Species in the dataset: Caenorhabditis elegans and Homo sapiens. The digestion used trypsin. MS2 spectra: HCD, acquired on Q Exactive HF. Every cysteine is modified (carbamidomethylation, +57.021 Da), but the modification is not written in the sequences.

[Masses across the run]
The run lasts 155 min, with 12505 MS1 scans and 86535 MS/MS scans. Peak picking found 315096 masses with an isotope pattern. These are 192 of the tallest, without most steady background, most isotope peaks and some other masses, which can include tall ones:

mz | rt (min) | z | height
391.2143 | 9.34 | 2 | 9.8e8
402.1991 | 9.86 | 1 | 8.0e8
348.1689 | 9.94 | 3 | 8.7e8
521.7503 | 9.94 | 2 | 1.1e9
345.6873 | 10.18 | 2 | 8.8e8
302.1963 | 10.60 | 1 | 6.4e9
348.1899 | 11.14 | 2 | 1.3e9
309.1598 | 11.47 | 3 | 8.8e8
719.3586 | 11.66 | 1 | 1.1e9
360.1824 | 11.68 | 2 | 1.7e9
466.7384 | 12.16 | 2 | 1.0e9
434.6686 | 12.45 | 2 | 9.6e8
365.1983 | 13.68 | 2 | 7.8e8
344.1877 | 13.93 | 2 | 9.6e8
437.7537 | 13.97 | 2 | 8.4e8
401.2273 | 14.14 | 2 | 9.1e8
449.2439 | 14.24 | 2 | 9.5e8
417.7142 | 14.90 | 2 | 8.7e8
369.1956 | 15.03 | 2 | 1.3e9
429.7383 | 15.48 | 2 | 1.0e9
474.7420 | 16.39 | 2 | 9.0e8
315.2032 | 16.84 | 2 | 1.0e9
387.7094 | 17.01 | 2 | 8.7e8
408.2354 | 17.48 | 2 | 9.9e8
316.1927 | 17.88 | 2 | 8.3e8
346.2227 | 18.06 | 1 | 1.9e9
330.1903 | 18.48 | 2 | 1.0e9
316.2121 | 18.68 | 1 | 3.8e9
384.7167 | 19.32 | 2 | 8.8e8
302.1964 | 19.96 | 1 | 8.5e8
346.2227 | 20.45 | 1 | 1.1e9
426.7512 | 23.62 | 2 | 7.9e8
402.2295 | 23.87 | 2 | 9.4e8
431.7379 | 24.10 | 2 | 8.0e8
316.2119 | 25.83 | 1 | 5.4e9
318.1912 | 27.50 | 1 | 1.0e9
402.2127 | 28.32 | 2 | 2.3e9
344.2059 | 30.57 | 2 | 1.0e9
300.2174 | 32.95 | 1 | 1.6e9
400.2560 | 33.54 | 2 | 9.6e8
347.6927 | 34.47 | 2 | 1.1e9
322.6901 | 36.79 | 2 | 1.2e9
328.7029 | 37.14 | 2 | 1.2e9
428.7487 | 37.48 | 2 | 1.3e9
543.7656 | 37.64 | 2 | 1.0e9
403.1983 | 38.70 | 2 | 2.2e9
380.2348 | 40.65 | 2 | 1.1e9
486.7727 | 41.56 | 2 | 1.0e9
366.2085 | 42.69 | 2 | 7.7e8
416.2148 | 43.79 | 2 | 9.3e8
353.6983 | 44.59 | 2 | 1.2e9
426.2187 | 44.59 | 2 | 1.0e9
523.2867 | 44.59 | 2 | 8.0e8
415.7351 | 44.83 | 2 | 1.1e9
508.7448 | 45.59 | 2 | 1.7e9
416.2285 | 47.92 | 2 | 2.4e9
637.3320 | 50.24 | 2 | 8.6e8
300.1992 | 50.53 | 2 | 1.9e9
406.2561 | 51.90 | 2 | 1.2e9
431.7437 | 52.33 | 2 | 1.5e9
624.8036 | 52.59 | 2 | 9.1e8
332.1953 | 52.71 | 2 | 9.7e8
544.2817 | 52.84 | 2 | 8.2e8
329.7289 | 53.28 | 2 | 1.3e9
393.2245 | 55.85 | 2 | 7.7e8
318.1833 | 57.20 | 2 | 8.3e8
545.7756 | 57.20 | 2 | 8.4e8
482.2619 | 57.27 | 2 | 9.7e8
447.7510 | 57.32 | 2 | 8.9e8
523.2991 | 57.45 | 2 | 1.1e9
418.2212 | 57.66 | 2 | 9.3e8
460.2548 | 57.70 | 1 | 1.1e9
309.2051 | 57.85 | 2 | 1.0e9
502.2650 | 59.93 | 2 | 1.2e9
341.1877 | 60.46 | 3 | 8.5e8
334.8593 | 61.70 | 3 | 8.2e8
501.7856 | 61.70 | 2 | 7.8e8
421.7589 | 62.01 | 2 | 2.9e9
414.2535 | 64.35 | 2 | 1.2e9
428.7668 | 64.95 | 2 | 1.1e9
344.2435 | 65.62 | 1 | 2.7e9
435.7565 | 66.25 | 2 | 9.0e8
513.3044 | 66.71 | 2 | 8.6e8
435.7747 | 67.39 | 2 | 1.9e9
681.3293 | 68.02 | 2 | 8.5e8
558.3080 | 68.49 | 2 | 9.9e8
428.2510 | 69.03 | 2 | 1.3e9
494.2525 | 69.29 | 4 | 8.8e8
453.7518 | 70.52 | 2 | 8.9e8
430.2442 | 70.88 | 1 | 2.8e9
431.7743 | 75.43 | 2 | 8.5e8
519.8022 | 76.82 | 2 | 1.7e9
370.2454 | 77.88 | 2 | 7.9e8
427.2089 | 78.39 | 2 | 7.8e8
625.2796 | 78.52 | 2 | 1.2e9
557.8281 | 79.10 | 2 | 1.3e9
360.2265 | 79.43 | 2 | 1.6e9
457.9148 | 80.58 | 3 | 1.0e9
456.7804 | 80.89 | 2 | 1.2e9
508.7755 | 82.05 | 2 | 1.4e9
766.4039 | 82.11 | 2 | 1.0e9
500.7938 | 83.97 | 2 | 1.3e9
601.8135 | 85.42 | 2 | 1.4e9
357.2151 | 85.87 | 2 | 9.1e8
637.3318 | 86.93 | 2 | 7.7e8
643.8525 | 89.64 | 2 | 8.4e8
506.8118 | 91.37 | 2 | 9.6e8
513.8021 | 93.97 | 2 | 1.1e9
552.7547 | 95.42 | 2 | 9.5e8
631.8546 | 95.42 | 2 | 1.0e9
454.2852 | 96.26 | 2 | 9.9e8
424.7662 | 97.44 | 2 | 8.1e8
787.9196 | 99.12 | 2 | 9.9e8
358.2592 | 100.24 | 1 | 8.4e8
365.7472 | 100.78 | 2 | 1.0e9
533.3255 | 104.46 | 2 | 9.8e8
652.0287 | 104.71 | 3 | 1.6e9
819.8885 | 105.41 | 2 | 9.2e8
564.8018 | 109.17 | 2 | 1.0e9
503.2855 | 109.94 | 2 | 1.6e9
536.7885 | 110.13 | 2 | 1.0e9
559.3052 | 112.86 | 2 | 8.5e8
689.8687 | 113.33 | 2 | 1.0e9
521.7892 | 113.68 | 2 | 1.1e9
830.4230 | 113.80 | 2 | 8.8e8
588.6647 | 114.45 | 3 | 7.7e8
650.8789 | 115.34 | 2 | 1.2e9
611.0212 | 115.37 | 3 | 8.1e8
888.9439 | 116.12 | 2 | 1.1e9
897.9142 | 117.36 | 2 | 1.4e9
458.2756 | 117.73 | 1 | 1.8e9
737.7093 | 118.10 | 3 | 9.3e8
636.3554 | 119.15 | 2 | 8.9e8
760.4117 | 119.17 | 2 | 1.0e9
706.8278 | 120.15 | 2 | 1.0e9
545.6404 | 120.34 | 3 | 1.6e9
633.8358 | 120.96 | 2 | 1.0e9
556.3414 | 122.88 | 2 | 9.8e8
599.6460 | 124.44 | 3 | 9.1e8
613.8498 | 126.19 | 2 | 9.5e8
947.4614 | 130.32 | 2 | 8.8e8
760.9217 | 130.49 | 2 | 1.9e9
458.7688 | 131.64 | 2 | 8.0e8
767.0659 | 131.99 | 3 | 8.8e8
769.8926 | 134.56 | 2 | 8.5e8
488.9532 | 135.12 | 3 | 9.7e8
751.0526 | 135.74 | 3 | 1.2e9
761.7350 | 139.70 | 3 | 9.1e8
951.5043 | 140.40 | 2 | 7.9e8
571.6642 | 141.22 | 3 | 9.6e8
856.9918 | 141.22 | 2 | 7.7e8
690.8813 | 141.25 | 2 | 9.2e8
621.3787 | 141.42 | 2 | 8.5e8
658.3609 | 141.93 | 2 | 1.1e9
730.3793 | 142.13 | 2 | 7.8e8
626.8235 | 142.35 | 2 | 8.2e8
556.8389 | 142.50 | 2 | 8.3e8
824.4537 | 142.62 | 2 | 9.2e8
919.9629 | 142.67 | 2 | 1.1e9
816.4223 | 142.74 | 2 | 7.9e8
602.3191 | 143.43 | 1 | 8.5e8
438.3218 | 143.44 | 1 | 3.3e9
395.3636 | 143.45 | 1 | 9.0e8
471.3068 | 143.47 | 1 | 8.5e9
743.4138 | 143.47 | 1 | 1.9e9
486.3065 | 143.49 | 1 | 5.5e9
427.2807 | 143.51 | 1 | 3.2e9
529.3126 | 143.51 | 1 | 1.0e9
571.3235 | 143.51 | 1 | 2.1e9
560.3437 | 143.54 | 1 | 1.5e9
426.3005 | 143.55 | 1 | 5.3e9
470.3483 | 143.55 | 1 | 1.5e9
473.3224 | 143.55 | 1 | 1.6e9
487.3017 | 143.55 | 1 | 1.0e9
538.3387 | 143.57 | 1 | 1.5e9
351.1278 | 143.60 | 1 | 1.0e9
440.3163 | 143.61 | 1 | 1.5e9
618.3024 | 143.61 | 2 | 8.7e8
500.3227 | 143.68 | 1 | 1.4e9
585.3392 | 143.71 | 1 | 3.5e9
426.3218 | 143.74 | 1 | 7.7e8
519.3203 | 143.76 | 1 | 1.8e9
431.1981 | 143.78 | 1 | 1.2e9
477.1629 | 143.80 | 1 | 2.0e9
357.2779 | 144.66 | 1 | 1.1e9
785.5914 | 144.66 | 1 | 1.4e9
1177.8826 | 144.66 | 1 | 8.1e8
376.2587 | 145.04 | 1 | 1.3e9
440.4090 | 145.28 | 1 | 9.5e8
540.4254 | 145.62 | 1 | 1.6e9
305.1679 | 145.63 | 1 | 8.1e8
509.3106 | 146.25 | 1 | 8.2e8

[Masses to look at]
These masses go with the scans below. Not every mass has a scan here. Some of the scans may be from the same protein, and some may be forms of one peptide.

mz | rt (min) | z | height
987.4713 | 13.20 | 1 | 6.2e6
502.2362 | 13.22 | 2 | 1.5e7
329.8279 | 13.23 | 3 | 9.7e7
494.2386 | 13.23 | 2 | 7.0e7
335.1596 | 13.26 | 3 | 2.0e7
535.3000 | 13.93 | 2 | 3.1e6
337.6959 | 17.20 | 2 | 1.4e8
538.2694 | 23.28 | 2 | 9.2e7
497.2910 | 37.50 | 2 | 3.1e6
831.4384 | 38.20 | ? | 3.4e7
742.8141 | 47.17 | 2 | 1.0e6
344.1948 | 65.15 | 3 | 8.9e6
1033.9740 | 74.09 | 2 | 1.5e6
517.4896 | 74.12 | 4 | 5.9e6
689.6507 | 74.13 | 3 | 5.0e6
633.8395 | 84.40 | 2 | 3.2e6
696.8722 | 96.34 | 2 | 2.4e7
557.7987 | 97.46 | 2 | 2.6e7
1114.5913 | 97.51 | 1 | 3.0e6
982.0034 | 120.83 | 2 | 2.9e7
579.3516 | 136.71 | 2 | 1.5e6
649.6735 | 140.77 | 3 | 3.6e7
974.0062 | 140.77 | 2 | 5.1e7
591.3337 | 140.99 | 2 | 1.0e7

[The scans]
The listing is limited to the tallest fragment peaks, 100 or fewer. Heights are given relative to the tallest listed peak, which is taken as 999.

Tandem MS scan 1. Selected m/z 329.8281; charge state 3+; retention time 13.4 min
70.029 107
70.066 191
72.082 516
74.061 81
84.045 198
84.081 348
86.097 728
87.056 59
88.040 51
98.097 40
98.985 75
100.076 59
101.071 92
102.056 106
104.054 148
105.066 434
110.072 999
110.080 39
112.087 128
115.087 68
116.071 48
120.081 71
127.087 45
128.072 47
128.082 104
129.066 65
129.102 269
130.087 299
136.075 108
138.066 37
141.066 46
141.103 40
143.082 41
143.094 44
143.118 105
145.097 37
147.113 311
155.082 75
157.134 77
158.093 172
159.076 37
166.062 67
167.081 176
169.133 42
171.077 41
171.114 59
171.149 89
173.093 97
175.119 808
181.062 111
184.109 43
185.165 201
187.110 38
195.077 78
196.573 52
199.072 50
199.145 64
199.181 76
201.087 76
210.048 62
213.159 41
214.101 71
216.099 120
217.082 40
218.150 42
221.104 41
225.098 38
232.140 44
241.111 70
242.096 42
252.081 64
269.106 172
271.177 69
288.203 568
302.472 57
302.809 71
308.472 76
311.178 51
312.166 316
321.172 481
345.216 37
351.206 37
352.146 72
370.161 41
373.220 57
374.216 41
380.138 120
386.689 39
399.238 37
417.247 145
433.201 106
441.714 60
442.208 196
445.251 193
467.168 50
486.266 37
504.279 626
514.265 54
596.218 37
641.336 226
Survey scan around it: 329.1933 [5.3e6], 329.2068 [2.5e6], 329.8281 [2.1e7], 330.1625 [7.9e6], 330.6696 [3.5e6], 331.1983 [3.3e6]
Sequence: SQMHSELR (high)
Source protein: Nematode cuticle collagen N-terminal domain-containing protein (col-122, Q22183)
Peak annotations: 84.045 = imm E-18, 86.097 = imm L/I, 101.071 = imm Q, 102.056 = imm E, 104.054 = imm M, 110.072 = imm H, 112.087 = imm R-17, 158.093 = y(1)-17, 175.119 = y(1), 199.072 = b(2)-17, 216.099 = b(2), 217.082 = SE internal, 225.098 = HS internal, 241.111 = MH-28 internal, 269.106 = MH internal, 271.177 = y(2)-17, 288.203 = y(2), 312.166 = y(5)-18^2, 321.172 = y(5)^2, 386.689 = y(6)^2, 399.238 = y(3)-18, 417.247 = y(3), 441.714 = y(7)-18^2, 442.208 = y(7)-17^2, 467.168 = b(4)-17, 486.266 = y(4)-18, 504.279 = y(4), 641.336 = y(5)

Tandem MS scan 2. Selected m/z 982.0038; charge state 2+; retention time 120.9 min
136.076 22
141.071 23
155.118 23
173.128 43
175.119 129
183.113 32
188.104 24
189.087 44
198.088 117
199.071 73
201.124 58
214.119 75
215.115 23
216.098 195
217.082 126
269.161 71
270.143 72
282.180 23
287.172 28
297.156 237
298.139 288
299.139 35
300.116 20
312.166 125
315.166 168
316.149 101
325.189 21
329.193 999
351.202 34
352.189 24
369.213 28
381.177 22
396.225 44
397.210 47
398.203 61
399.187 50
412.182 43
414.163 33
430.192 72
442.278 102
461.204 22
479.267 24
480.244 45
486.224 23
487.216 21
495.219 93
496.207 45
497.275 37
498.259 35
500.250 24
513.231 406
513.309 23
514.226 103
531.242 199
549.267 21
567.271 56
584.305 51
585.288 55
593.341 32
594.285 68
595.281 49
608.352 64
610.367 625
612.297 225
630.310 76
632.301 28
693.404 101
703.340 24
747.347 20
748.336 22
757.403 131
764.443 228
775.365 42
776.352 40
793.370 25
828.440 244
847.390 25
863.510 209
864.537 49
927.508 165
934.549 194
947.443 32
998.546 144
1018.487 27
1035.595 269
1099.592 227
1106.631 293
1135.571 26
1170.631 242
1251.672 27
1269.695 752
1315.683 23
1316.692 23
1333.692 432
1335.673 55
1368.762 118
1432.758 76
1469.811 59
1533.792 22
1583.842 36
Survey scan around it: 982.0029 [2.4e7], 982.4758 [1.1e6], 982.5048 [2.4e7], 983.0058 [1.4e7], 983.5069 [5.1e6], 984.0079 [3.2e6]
Sequence: DTVNTVYATAVAM[Oxidation]PALPGR (high)
Source protein: Nematode cuticle collagen N-terminal domain-containing protein (col-122, Q22183)
Peak annotations: 136.076 = imm Y, 173.128 = TV-28 internal, 175.119 = y(1), 183.113 = TV-18 internal, 188.104 = NT-28 internal, 189.087 = a(2), 198.088 = NT-18 internal, 199.071 = b(2)-18, 201.124 = TV internal, 214.119 = VN internal, 215.115 = y(2)-17, 216.098 = NT internal, 217.082 = b(2), 282.180 = PAL internal, 297.156 = TVN-18 internal, 298.139 = b(3)-18, 312.166 = y(3)-17, 315.166 = TVN internal, 316.149 = b(3), 329.193 = y(3), 412.182 = b(4)-18, 430.192 = b(4), 442.278 = y(4), 513.231 = b(5)-18, 513.309 = y(5), 531.242 = b(5), 593.341 = y(6)-17, 610.367 = y(6), 612.297 = b(6)-18, 630.310 = b(6), 693.404 = y(7)-64, 757.403 = y(7), 764.443 = y(8)-64, 775.365 = b(7)-18, 776.352 = b(7)-17, 793.370 = b(7), 828.440 = y(8), 847.390 = b(8)-17, 863.510 = y(9)-64, 927.508 = y(9), 934.549 = y(10)-64, 947.443 = b(9)-18, 998.546 = y(10), 1018.487 = b(10)-18, 1035.595 = y(11)-64, 1099.592 = y(11), 1106.631 = y(12)-64, 1135.571 = b(11), 1170.631 = y(12), 1269.695 = y(13)-64, 1315.683 = y(13)-18, 1316.692 = y(13)-18 13C, 1333.692 = y(13), 1368.762 = y(14)-64, 1432.758 = y(14), 1469.811 = y(15)-64

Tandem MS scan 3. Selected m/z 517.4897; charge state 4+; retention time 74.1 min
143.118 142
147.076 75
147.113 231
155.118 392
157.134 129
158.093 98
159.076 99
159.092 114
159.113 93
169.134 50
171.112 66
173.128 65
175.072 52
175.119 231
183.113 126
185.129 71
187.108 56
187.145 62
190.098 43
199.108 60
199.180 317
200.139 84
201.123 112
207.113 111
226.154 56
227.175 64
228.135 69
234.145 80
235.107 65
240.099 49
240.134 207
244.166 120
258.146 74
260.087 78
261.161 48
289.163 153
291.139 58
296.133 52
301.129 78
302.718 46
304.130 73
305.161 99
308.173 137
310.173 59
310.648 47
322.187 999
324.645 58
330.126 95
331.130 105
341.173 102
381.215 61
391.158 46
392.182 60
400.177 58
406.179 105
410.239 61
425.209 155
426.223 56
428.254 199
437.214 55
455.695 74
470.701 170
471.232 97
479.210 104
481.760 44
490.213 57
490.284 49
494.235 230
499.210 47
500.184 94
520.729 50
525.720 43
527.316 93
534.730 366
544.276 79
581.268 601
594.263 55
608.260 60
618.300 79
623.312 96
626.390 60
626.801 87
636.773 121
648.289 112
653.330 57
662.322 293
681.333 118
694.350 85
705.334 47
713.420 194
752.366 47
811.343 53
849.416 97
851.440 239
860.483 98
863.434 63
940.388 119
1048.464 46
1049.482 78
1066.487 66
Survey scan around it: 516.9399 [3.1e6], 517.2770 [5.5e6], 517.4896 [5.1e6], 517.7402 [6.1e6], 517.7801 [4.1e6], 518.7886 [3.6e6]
Sequence: ASHQSHYEQFGTISGDFR (high)
Source protein: DUF3598 domain-containing protein (C05D2.8, O45136)
Peak annotations: 158.093 = y(1)-17, 159.076 = b(2), 175.119 = y(1), 240.134 = ISG-18 internal, 258.146 = ISG internal, 260.087 = SGD internal, 291.139 = y(5)^2, 296.133 = b(3), 305.161 = y(2)-17, 322.187 = y(2), 324.645 = b(6)^2, 406.179 = b(7)^2, 437.214 = y(3), 470.701 = b(8)^2, 490.213 = HQSH internal, 494.235 = y(4), 525.720 = b(9)-18^2, 534.730 = b(9)^2, 581.268 = y(5), 608.260 = b(10)^2, 636.773 = b(11)^2, 648.289 = b(6), 694.350 = y(6), 811.343 = b(7), 940.388 = b(8)

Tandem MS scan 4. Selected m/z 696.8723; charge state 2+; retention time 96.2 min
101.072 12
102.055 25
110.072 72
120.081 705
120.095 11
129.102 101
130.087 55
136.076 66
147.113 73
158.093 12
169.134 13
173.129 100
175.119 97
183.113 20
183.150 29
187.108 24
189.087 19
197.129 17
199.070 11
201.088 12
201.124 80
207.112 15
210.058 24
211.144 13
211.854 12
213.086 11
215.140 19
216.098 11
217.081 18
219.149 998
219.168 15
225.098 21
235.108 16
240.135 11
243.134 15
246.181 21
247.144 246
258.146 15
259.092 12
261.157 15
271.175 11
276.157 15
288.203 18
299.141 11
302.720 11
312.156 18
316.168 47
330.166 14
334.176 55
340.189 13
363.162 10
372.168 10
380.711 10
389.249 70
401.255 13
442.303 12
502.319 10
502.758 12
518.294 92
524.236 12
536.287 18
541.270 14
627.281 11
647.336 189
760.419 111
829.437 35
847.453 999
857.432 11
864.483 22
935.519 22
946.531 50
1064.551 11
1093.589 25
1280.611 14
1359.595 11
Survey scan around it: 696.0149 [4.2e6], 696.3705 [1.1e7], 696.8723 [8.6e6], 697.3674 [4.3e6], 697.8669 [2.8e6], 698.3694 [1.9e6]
Sequence: none found

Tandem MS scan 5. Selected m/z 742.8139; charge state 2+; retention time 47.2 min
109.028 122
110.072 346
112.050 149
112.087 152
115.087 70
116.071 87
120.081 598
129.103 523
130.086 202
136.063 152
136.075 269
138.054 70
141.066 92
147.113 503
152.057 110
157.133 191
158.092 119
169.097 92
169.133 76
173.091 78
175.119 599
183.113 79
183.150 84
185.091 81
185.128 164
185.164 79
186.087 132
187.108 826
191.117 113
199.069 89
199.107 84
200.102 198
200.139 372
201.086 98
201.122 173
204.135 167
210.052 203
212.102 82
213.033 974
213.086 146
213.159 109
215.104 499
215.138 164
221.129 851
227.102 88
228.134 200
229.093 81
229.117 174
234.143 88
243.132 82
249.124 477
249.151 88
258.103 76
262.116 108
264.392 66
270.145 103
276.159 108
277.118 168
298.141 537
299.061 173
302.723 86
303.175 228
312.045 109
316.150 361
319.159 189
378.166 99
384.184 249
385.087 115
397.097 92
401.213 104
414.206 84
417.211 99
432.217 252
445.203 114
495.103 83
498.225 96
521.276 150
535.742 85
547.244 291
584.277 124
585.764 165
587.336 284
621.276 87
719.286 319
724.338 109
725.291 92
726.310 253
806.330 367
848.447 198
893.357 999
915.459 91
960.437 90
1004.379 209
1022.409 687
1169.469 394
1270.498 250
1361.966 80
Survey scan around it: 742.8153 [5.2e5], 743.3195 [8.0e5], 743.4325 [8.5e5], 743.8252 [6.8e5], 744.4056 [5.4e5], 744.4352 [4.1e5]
Sequence: DVTFESSGDDEQR (high)
Source protein: Neurotransmitter-gated ion-channel ligand-binding domain-containing protein (lgc-32, Q22588)
Peak annotations: 112.087 = imm R-17, 120.081 = imm F, 158.092 = y(1)-17, 175.119 = y(1), 187.108 = a(2), 215.104 = b(2), 298.141 = b(3)-18, 303.175 = y(2), 316.150 = b(3), 378.166 = TFE internal, 414.206 = y(3)-18, 432.217 = y(3), 445.203 = b(4)-18, 547.244 = y(4), 719.286 = y(6), 806.330 = y(7), 893.357 = y(8), 1004.379 = y(9)-18, 1022.409 = y(9), 1169.469 = y(10), 1270.498 = y(11)

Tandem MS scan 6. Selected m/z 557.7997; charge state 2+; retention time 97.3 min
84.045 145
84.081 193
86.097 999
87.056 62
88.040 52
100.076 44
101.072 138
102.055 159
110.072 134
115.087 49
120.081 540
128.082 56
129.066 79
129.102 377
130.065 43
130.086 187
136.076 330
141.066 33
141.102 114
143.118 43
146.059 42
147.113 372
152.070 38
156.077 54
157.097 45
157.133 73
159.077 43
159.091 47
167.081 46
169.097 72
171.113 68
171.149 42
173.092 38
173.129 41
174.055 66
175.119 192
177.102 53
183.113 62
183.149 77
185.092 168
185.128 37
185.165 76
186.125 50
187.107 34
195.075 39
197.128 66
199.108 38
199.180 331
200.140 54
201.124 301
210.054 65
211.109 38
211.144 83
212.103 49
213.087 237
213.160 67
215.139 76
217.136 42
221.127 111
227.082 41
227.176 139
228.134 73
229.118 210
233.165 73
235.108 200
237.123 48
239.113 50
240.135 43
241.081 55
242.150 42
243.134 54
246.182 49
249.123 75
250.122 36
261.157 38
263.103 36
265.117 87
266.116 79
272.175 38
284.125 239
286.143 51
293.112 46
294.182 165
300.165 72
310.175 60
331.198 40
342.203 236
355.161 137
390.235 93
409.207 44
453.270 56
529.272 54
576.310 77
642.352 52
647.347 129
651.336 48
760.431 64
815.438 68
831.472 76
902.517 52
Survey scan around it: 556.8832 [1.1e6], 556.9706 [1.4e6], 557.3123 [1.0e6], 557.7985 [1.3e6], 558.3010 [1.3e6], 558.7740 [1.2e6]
Sequence: DPAAIAWGSVK (high)
Source protein: Glyceraldehyde-3-phosphate dehydrogenase 1 (gpd-1, P04970) (or a close relative)
Peak annotations: 84.081 = imm K-17, 86.097 = imm L/I, 88.040 = a(1), 129.102 = y(1)-18, 130.086 = y(1)-17, 147.113 = y(1), 159.091 = imm W, 185.092 = a(2), 195.075 = b(2)-18, 213.087 = b(2), 240.135 = PAA internal, 246.182 = y(2), 266.116 = b(3)-18, 284.125 = b(3), 355.161 = b(4), 390.235 = y(4), 576.310 = y(5), 647.347 = y(6), 760.431 = y(7), 831.472 = y(8), 902.517 = y(9)

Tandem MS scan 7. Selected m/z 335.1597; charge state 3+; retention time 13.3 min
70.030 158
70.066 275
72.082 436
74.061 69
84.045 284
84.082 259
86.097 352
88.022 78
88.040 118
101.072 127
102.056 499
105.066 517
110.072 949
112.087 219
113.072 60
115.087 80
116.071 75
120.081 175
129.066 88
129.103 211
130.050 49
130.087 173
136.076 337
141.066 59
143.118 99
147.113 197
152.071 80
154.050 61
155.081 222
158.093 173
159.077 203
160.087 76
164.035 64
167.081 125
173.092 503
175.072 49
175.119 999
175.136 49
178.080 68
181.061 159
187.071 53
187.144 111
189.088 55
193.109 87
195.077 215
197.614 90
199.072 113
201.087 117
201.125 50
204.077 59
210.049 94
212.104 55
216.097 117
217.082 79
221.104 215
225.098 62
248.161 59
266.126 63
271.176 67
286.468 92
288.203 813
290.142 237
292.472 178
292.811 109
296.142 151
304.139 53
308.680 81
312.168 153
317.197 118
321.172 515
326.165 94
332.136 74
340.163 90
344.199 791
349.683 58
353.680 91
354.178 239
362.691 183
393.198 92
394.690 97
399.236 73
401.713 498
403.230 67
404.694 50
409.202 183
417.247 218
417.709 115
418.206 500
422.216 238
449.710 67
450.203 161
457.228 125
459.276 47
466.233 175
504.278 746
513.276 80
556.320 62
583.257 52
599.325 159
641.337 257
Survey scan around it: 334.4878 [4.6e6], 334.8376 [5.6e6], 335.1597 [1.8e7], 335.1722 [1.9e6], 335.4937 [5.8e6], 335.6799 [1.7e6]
Relative to scan 1, the neutral mass is about 15.99 Da heavier. Recurring here: that scan's b(2), y(1), y(2), y(3), y(4), y(5) and y(5)^2. Moved by the same mass, divided by the ion's charge: scan 1's y(6)^2 to 394.690.
Sequence: SQM[Oxidation]HSELR (high)
Source protein: Nematode cuticle collagen N-terminal domain-containing protein (col-122, Q22183)
Peak annotations: 84.045 = imm E-18, 86.097 = imm L/I, 101.072 = imm Q, 102.056 = imm E, 110.072 = imm H, 112.087 = imm R-17, 158.093 = y(1)-17, 175.119 = y(1), 199.072 = b(2)-17, 216.097 = b(2), 271.176 = y(2)-17, 288.203 = y(2), 312.168 = y(5)-18^2, 321.172 = y(5)^2, 362.691 = y(6)-64^2, 394.690 = y(6)^2, 399.236 = y(3)-18, 417.247 = y(3), 449.710 = y(7)-18^2, 450.203 = y(7)-17^2, 504.278 = y(4), 641.337 = y(5)

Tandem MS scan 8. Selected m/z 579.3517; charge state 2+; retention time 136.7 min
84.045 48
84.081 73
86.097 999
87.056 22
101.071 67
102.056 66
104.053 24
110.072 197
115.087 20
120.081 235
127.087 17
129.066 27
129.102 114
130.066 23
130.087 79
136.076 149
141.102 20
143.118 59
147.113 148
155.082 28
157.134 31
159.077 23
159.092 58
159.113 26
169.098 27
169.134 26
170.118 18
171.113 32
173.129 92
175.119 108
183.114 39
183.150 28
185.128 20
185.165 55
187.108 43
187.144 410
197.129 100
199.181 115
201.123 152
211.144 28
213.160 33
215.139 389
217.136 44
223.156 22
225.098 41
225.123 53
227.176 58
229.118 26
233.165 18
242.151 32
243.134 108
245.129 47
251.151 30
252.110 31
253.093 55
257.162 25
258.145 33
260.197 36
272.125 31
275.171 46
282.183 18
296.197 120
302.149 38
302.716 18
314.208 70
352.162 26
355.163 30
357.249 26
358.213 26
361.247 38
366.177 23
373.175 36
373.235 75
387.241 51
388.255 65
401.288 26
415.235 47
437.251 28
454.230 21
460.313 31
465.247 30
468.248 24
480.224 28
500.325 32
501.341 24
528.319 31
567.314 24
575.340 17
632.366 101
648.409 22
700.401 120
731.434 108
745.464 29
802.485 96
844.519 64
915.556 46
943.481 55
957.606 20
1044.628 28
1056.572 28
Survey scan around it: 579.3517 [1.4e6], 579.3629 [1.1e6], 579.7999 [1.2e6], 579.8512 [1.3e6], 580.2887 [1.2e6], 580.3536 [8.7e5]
Sequence: EIIGPFILQK (high)
Source protein: SSD domain-containing protein (ptr-1, Q18129)
Peak annotations: 84.045 = imm E-18, 84.081 = imm K-17, 86.097 = imm L/I, 101.071 = imm Q, 102.056 = a(1), 120.081 = imm F, 129.102 = y(1)-18, 130.087 = y(1)-17, 147.113 = y(1), 215.139 = a(2), 225.123 = b(2)-18, 243.134 = b(2), 257.162 = y(2)-18, 258.145 = y(2)-17, 275.171 = y(2), 302.149 = GPF internal, 358.213 = PFI internal, 373.235 = y(6)^2, 388.255 = y(3), 415.235 = IGPF internal, 501.341 = y(4), 648.409 = y(5), 745.464 = y(6), 802.485 = y(7)
Probably mixed in: ISLLVGDVTIK [z=2] - 201.123 = b(2), 260.197 = y(2), 314.208 = b(3), 361.247 = y(3), 460.313 = y(4), 575.340 = y(5), 632.366 = y(6), 731.434 = y(7), 844.519 = y(8), 957.606 = y(9), 1044.628 = y(10)

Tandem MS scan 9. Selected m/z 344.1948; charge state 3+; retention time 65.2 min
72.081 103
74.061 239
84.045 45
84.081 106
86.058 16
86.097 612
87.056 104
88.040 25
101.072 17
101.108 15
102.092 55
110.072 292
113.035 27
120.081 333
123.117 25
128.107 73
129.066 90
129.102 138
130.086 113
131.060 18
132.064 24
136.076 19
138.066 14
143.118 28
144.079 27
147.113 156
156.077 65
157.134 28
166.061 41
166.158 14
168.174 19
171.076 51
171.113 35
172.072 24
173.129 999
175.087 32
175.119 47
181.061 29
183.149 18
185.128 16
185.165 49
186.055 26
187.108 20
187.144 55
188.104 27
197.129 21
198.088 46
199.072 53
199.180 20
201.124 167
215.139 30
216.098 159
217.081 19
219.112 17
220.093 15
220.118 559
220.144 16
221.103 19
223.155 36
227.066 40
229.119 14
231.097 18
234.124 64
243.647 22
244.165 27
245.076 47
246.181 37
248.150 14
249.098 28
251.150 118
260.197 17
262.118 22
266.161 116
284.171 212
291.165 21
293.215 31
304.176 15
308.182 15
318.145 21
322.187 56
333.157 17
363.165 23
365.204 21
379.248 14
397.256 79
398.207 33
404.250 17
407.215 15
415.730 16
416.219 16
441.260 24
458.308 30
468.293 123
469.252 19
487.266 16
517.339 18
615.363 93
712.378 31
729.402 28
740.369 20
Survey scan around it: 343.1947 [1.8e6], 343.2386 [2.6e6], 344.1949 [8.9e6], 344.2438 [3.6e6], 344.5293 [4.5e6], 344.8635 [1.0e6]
Sequence: SLTNFALHK (high)
Source protein: Thioredoxin domain-containing protein (CELE_D2092.4, P91194)
Peak annotations: 74.061 = y(1)^2, 84.081 = imm K-17, 86.097 = imm L/I, 87.056 = imm N, 101.108 = imm K, 110.072 = imm H, 120.081 = imm F, 129.102 = y(1)-18, 130.086 = y(1)-17, 147.113 = y(1), 157.134 = AL-28 internal, 173.129 = a(2), 185.128 = AL internal, 187.144 = LT-28 internal, 188.104 = TN-28 internal, 197.129 = LT-18 internal, 198.088 = TN-18 internal, 201.124 = b(2), 215.139 = LT internal, 216.098 = TN internal, 219.112 = FA internal, 223.155 = LH-28 internal, 234.124 = NF-28 internal, 251.150 = LH internal, 262.118 = NF internal, 266.161 = y(2)-18, 284.171 = y(2), 308.182 = y(5)^2, 322.187 = ALH internal, 333.157 = NFA internal, 363.165 = TNF internal, 365.204 = y(6)^2, 379.248 = y(3)-18, 397.256 = y(3), 398.207 = b(4)-18, 407.215 = y(7)-17^2, 415.730 = y(7)^2, 416.219 = b(4), 468.293 = y(4), 615.363 = y(5), 712.378 = y(6)-17, 729.402 = y(6)

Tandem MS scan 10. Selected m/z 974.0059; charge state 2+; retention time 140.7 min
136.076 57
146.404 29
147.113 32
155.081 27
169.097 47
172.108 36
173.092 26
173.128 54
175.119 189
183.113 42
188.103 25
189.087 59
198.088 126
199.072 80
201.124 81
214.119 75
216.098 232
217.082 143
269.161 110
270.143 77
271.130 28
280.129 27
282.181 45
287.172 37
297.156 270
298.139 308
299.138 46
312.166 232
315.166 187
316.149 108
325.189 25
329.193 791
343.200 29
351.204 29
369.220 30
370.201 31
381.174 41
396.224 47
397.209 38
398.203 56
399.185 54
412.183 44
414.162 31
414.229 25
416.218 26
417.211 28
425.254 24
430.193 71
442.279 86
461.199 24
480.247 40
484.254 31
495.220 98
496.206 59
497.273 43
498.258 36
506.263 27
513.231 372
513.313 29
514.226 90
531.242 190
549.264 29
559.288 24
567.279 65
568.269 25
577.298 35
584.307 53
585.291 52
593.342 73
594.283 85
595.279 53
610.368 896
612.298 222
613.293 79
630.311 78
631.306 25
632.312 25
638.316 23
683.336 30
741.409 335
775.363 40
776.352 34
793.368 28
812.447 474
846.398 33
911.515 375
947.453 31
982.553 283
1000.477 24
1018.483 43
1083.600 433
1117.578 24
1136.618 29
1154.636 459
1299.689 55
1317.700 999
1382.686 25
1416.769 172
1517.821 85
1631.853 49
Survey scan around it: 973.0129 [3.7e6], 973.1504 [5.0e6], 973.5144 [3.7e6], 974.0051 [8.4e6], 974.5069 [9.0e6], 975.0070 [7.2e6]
Against scan 2, this peptide measures about 16.00 Da lighter. The peaks in common include that scan's b(5), b(6), b(7), y(1), y(3), y(4), y(5) and y(6). Shifted by that mass: scan 2's y(7) to 741.409, y(8) to 812.447, y(9) to 911.515, y(10) to 982.553, y(11) to 1083.600.
Sequence: DTVNTVYATAVAMPALPGR (high)
Source protein: Nematode cuticle collagen N-terminal domain-containing protein (col-122, Q22183)
Peak annotations: 136.076 = imm Y, 155.081 = PG internal, 169.097 = PA internal, 173.092 = AT internal, 173.128 = TV-28 internal, 175.119 = y(1), 183.113 = TV-18 internal, 188.103 = NT-28 internal, 189.087 = a(2), 198.088 = NT-18 internal, 199.072 = b(2)-18, 201.124 = TV internal, 214.119 = VN internal, 216.098 = NT internal, 217.082 = b(2), 282.181 = PAL internal, 297.156 = TVN-18 internal, 298.139 = b(3)-18, 312.166 = y(3)-17, 315.166 = TVN internal, 316.149 = b(3), 329.193 = y(3), 343.200 = ATAV internal, 412.183 = b(4)-18, 416.218 = TVNT internal, 425.254 = y(4)-17, 430.193 = b(4), 442.279 = y(4), 513.231 = b(5)-18, 513.313 = y(5), 531.242 = b(5), 593.342 = y(6)-17, 610.368 = y(6), 612.298 = b(6)-18, 630.311 = b(6), 741.409 = y(7), 775.363 = b(7)-18, 776.352 = b(7)-17, 793.368 = b(7), 812.447 = y(8), 846.398 = b(8)-18, 911.515 = y(9), 947.453 = b(9)-18, 982.553 = y(10), 1018.483 = b(10)-18, 1083.600 = y(11), 1136.618 = y(12)-18, 1154.636 = y(12), 1299.689 = y(13)-18, 1317.700 = y(13), 1416.769 = y(14), 1517.821 = y(15), 1631.853 = y(16)

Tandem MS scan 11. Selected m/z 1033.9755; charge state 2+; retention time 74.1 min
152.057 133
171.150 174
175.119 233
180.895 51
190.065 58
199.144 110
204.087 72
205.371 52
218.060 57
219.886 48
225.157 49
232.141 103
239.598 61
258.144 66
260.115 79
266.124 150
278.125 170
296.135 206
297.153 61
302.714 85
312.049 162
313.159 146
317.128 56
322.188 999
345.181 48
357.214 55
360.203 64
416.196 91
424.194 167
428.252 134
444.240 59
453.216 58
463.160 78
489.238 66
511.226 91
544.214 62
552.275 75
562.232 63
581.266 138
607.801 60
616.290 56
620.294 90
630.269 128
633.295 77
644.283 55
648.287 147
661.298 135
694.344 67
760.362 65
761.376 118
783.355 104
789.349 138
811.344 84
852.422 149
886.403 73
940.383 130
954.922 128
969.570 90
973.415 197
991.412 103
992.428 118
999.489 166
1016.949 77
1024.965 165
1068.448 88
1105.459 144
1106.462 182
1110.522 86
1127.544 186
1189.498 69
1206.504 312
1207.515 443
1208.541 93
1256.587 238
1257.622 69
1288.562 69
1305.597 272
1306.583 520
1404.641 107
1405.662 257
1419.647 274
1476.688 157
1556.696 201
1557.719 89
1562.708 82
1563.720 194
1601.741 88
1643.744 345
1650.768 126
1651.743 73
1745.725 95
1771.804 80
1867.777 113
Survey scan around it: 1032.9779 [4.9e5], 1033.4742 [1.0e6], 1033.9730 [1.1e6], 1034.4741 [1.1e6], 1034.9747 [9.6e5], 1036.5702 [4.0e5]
Same neutral mass as scan 3, in a different charge state and at about the same time. Shared peaks include scan 3's b(3), b(6), b(7), b(8), y(1), y(2), y(5) and y(6).
Sequence: ASHQSHYEQFGTISGDFR (high)
Source protein: DUF3598 domain-containing protein (C05D2.8, O45136)
Peak annotations: 175.119 = y(1), 258.144 = ISG internal, 278.125 = b(3)-18, 296.135 = b(3), 322.188 = y(2), 424.194 = b(4), 511.226 = b(5), 581.266 = y(5), 620.294 = y(11)-17^2, 630.269 = b(6)-18, 648.287 = b(6), 694.344 = y(6), 783.355 = a(7), 811.344 = b(7), 852.422 = y(8), 886.403 = y(15)^2, 940.383 = b(8), 954.922 = y(16)^2, 999.489 = y(9), 1024.965 = precursor-18^2, 1068.448 = b(9), 1110.522 = y(10)-17, 1127.544 = y(10), 1256.587 = y(11), 1419.647 = y(12), 1556.696 = y(13), 1643.744 = y(14), 1745.725 = b(16), 1771.804 = y(15)

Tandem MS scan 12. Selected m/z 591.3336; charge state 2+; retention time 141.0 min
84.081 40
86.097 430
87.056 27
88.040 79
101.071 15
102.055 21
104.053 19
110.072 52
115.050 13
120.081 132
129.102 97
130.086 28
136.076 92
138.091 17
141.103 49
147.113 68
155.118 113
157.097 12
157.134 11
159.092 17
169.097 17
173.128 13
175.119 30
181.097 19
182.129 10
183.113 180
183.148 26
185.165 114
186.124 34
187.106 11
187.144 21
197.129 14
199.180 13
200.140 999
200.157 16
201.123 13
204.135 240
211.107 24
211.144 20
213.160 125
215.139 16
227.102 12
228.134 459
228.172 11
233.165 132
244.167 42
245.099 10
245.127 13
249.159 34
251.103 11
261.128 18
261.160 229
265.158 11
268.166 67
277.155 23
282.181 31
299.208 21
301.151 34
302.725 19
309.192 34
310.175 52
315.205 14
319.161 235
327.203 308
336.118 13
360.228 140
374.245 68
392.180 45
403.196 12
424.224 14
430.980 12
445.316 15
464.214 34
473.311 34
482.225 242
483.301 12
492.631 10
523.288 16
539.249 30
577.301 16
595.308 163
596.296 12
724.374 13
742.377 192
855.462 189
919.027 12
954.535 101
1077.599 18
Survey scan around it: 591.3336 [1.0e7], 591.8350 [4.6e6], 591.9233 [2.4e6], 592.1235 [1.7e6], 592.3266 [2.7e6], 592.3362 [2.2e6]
Sequence: NLVIFLYDGK (high)
Source protein: Thioredoxin domain-containing protein (CELE_D2092.4, P91194)
Peak annotations: 84.081 = imm K-17, 86.097 = imm L/I, 87.056 = a(1), 88.040 = imm D, 120.081 = imm F, 129.102 = y(1)-18, 130.086 = y(1)-17, 136.076 = imm Y, 147.113 = y(1), 185.165 = LV-28 internal, 186.124 = y(2)-18, 187.106 = y(2)-17, 200.140 = a(2), 204.135 = y(2), 211.107 = b(2)-17, 213.160 = LV internal, 228.134 = b(2), 233.165 = IF-28 internal, 249.159 = LY-28 internal, 261.160 = IF internal, 277.155 = LY internal, 299.208 = a(3), 301.151 = y(3)-18, 309.192 = b(3)-18, 310.175 = b(3)-17, 319.161 = y(3), 327.203 = b(3), 336.118 = YDG internal, 360.228 = VIF internal, 374.245 = IFL internal, 392.180 = LYD internal, 424.224 = FLY internal, 464.214 = y(4)-18, 473.311 = LVIF internal, 482.225 = y(4), 539.249 = FLYD internal, 577.301 = y(5)-18, 595.308 = y(5), 742.377 = y(6), 855.462 = y(7), 954.535 = y(8)

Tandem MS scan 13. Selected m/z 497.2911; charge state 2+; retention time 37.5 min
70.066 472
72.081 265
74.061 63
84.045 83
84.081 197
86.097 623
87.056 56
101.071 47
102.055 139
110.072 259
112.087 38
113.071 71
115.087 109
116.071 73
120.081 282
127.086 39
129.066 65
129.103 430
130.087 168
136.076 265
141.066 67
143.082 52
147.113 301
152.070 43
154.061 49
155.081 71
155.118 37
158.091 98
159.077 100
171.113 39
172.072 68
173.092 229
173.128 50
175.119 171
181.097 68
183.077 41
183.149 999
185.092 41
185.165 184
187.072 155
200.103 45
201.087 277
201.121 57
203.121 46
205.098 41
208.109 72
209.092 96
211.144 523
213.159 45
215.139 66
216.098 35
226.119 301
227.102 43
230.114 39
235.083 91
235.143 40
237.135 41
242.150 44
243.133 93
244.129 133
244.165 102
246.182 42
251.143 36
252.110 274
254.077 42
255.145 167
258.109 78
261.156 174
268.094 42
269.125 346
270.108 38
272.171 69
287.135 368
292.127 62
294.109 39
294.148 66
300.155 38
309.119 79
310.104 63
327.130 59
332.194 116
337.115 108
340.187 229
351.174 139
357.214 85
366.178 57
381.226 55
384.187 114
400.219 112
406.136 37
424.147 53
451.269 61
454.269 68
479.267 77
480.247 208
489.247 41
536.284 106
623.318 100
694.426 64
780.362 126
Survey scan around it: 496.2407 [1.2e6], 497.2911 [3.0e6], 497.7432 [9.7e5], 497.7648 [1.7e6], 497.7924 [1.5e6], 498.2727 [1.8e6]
Sequence: AEVTLVHPK (fairly high)
Source protein: Transthyretin-like family protein (ttr-54, Q22499)
Peak annotations: 70.066 = imm P, 72.081 = imm V, 74.061 = imm T, 84.045 = imm E-18, 84.081 = imm K-17, 86.097 = imm L/I, 102.055 = imm E, 110.072 = imm H, 129.103 = y(1)-18, 130.087 = y(1)-17, 147.113 = y(1), 173.092 = a(2), 183.077 = b(2)-18, 201.087 = b(2), 244.165 = y(2), 300.155 = b(3), 381.226 = y(3), 451.269 = TLVH internal, 694.426 = y(6)

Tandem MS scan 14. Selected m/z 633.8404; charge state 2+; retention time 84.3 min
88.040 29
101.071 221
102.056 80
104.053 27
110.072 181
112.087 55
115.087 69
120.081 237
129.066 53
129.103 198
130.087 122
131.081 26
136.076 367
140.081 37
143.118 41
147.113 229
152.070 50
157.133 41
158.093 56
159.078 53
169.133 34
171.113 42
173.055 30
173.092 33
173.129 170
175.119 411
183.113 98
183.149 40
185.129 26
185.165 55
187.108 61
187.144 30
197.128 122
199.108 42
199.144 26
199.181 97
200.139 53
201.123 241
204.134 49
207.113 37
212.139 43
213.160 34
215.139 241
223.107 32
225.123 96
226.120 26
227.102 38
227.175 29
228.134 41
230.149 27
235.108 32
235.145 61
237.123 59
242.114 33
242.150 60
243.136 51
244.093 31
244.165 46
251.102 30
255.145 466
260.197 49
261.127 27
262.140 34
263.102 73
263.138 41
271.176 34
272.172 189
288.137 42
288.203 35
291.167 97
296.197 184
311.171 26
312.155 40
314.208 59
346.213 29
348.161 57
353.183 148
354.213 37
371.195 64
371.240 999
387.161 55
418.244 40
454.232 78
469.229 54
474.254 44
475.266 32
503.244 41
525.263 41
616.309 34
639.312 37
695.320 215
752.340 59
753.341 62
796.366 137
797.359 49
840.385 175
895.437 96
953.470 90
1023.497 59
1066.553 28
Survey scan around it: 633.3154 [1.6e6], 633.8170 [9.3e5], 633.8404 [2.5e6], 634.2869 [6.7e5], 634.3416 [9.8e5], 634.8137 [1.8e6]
Sequence: LSLLSNNAYSGK (high)
Source protein: DNA primase large subunit (pri-2, O02334)
Peak annotations: 129.103 = y(1)-18, 130.087 = y(1)-17, 136.076 = imm Y, 147.113 = y(1), 173.129 = a(2), 183.113 = b(2)-18, 187.108 = y(2)-17, 201.123 = b(2), 204.134 = y(2), 291.167 = y(3), 296.197 = b(3)-18, 314.208 = b(3), 387.161 = SNNA internal, 454.232 = y(4), 525.263 = y(5), 639.312 = y(6), 840.385 = y(8), 953.470 = y(9), 1066.553 = y(10)

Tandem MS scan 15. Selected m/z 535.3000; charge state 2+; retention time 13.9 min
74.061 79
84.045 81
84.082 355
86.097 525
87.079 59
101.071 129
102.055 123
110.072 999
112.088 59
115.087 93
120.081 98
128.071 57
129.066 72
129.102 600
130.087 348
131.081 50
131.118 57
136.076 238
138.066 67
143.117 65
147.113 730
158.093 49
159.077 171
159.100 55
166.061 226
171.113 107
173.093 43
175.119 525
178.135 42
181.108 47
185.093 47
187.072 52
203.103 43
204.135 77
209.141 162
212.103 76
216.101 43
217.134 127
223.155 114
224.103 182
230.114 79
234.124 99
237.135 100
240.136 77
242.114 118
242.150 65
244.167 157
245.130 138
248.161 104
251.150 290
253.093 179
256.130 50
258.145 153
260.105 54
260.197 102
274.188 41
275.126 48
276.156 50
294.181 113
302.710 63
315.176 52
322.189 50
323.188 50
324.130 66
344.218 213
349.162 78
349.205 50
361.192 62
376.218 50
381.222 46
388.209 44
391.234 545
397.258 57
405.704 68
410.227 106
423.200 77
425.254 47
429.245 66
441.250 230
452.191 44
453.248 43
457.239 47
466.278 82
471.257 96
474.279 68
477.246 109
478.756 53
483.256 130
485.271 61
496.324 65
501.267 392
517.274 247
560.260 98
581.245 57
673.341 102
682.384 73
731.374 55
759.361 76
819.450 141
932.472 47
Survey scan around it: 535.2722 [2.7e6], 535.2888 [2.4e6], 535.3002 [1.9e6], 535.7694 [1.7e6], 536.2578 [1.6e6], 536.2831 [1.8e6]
Sequence: IHHADVHIK (high)
Source protein: DUF3598 domain-containing protein (C05D2.8, O45136)
Peak annotations: 84.082 = imm K-17, 86.097 = imm L/I, 110.072 = imm H, 129.102 = y(1)-18, 130.087 = y(1)-17, 147.113 = y(1), 223.155 = a(2), 251.150 = b(2), 260.197 = y(2), 324.130 = HAD internal, 388.209 = b(3), 397.258 = y(3), 405.704 = b(7)^2, 410.227 = y(7)^2, 423.200 = HADV internal, 478.756 = y(8)^2, 496.324 = y(4), 673.341 = b(6), 682.384 = y(6), 819.450 = y(7)

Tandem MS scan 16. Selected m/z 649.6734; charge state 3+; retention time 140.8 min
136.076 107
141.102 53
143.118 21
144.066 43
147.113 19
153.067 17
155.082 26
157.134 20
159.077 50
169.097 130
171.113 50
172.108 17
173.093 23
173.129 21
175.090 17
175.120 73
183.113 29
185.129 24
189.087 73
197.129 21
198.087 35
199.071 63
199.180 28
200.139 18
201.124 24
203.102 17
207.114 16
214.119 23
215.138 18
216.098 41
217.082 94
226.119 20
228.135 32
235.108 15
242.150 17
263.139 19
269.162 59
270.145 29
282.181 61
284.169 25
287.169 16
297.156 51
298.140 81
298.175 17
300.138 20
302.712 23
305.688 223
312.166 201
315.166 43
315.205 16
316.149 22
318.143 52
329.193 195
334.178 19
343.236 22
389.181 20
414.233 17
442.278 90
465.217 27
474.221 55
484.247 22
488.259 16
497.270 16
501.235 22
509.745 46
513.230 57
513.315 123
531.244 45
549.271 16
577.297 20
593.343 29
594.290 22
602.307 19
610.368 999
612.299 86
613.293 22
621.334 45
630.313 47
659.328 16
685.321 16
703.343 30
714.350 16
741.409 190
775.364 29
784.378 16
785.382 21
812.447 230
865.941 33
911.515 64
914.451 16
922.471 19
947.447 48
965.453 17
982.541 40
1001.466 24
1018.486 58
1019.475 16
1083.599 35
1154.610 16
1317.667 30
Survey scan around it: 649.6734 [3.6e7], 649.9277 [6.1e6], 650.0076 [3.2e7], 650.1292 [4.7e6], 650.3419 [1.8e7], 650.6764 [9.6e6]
The same neutral mass as scan 10, at another charge and at about the same time. Shared peaks include that scan's y(3), y(4), y(5), y(6), y(7), y(8), y(9) and y(11).
Sequence: DTVNTVYATAVAMPALPGR (high)
Source protein: Nematode cuticle collagen N-terminal domain-containing protein (col-122, Q22183)
Peak annotations: 136.076 = imm Y, 141.102 = PA-28 internal, 143.118 = AV-28 internal, 155.082 = PG internal, 157.134 = AL-28 internal, 169.097 = PA internal, 171.113 = AV internal, 173.093 = AT internal, 173.129 = TV-28 internal, 175.120 = y(1), 183.113 = TV-18 internal, 185.129 = AL internal, 189.087 = a(2), 198.087 = NT-18 internal, 199.071 = b(2)-18, 201.124 = TV internal, 207.114 = YA-28 internal, 214.119 = VN internal, 216.098 = NT internal, 217.082 = b(2), 235.108 = YA internal, 242.150 = AVA internal, 263.139 = VY internal, 282.181 = PAL internal, 297.156 = TVN-18 internal, 298.140 = b(3)-18, 300.138 = AMP internal, 305.688 = y(6)^2, 312.166 = y(3)-17, 315.166 = TVN internal, 316.149 = b(3), 329.193 = y(3), 334.178 = VYA internal, 414.233 = VNTV internal, 442.278 = y(4), 513.230 = b(5)-18, 513.315 = y(5), 531.244 = b(5), 593.343 = y(6)-17, 610.368 = y(6), 612.299 = b(6)-18, 630.313 = b(6), 741.409 = y(7), 775.364 = b(7)-18, 812.447 = y(8), 911.515 = y(9), 947.447 = b(9)-18, 965.453 = b(9), 1018.486 = b(10)-18, 1019.475 = b(10)-17, 1083.599 = y(11)

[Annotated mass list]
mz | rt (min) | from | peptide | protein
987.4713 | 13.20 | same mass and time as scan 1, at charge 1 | SQMHSELR | col-122
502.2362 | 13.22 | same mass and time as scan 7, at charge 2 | SQM[Oxidation]HSELR | col-122
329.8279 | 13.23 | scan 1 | SQMHSELR | col-122
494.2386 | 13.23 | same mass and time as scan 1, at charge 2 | SQMHSELR | col-122
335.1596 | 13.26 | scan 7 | SQM[Oxidation]HSELR | col-122
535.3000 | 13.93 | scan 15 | IHHADVHIK | C05D2.8
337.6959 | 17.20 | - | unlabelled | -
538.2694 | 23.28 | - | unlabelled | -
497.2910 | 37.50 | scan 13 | AEVTLVHPK | ttr-54
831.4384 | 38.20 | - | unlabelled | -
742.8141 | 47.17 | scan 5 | DVTFESSGDDEQR | lgc-32
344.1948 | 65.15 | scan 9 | SLTNFALHK | Thioredoxin domain-containing protein (P91194)
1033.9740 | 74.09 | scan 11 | ASHQSHYEQFGTISGDFR | C05D2.8
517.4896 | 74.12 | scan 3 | ASHQSHYEQFGTISGDFR | C05D2.8
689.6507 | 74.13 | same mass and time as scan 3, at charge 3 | ASHQSHYEQFGTISGDFR | C05D2.8
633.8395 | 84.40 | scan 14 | LSLLSNNAYSGK | pri-2
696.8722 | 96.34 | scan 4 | unlabelled | -
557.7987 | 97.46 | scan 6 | DPAAIAWGSVK | gpd-1 (or a close relative)
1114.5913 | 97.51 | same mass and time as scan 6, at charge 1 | DPAAIAWGSVK | gpd-1 (or a close relative)
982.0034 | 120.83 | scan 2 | DTVNTVYATAVAM[Oxidation]PALPGR | col-122
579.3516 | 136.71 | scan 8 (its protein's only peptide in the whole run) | EIIGPFILQK | ptr-1 (rests on one peptide)
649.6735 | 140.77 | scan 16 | DTVNTVYATAVAMPALPGR | col-122
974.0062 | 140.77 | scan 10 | DTVNTVYATAVAMPALPGR | col-122
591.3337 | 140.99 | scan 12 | NLVIFLYDGK | Thioredoxin domain-containing protein (P91194)

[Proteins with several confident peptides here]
- Scans 1, 2, 7, 10 and 16: 2 peptides of Nematode cuticle collagen N-terminal domain-containing protein (col-122, Q22183). These scans cover residues 43-50 and 54-72 of its 300 residues.
- Scans 3, 11 and 15: 2 peptides of DUF3598 domain-containing protein (C05D2.8, O45136). These scans cover residues 255-272 and 376-384 of its 426 residues.
- Scans 9 and 12: 2 peptides of Thioredoxin domain-containing protein (CELE_D2092.4, P91194). These scans cover residues 95-104 and 286-294 of its 363 residues.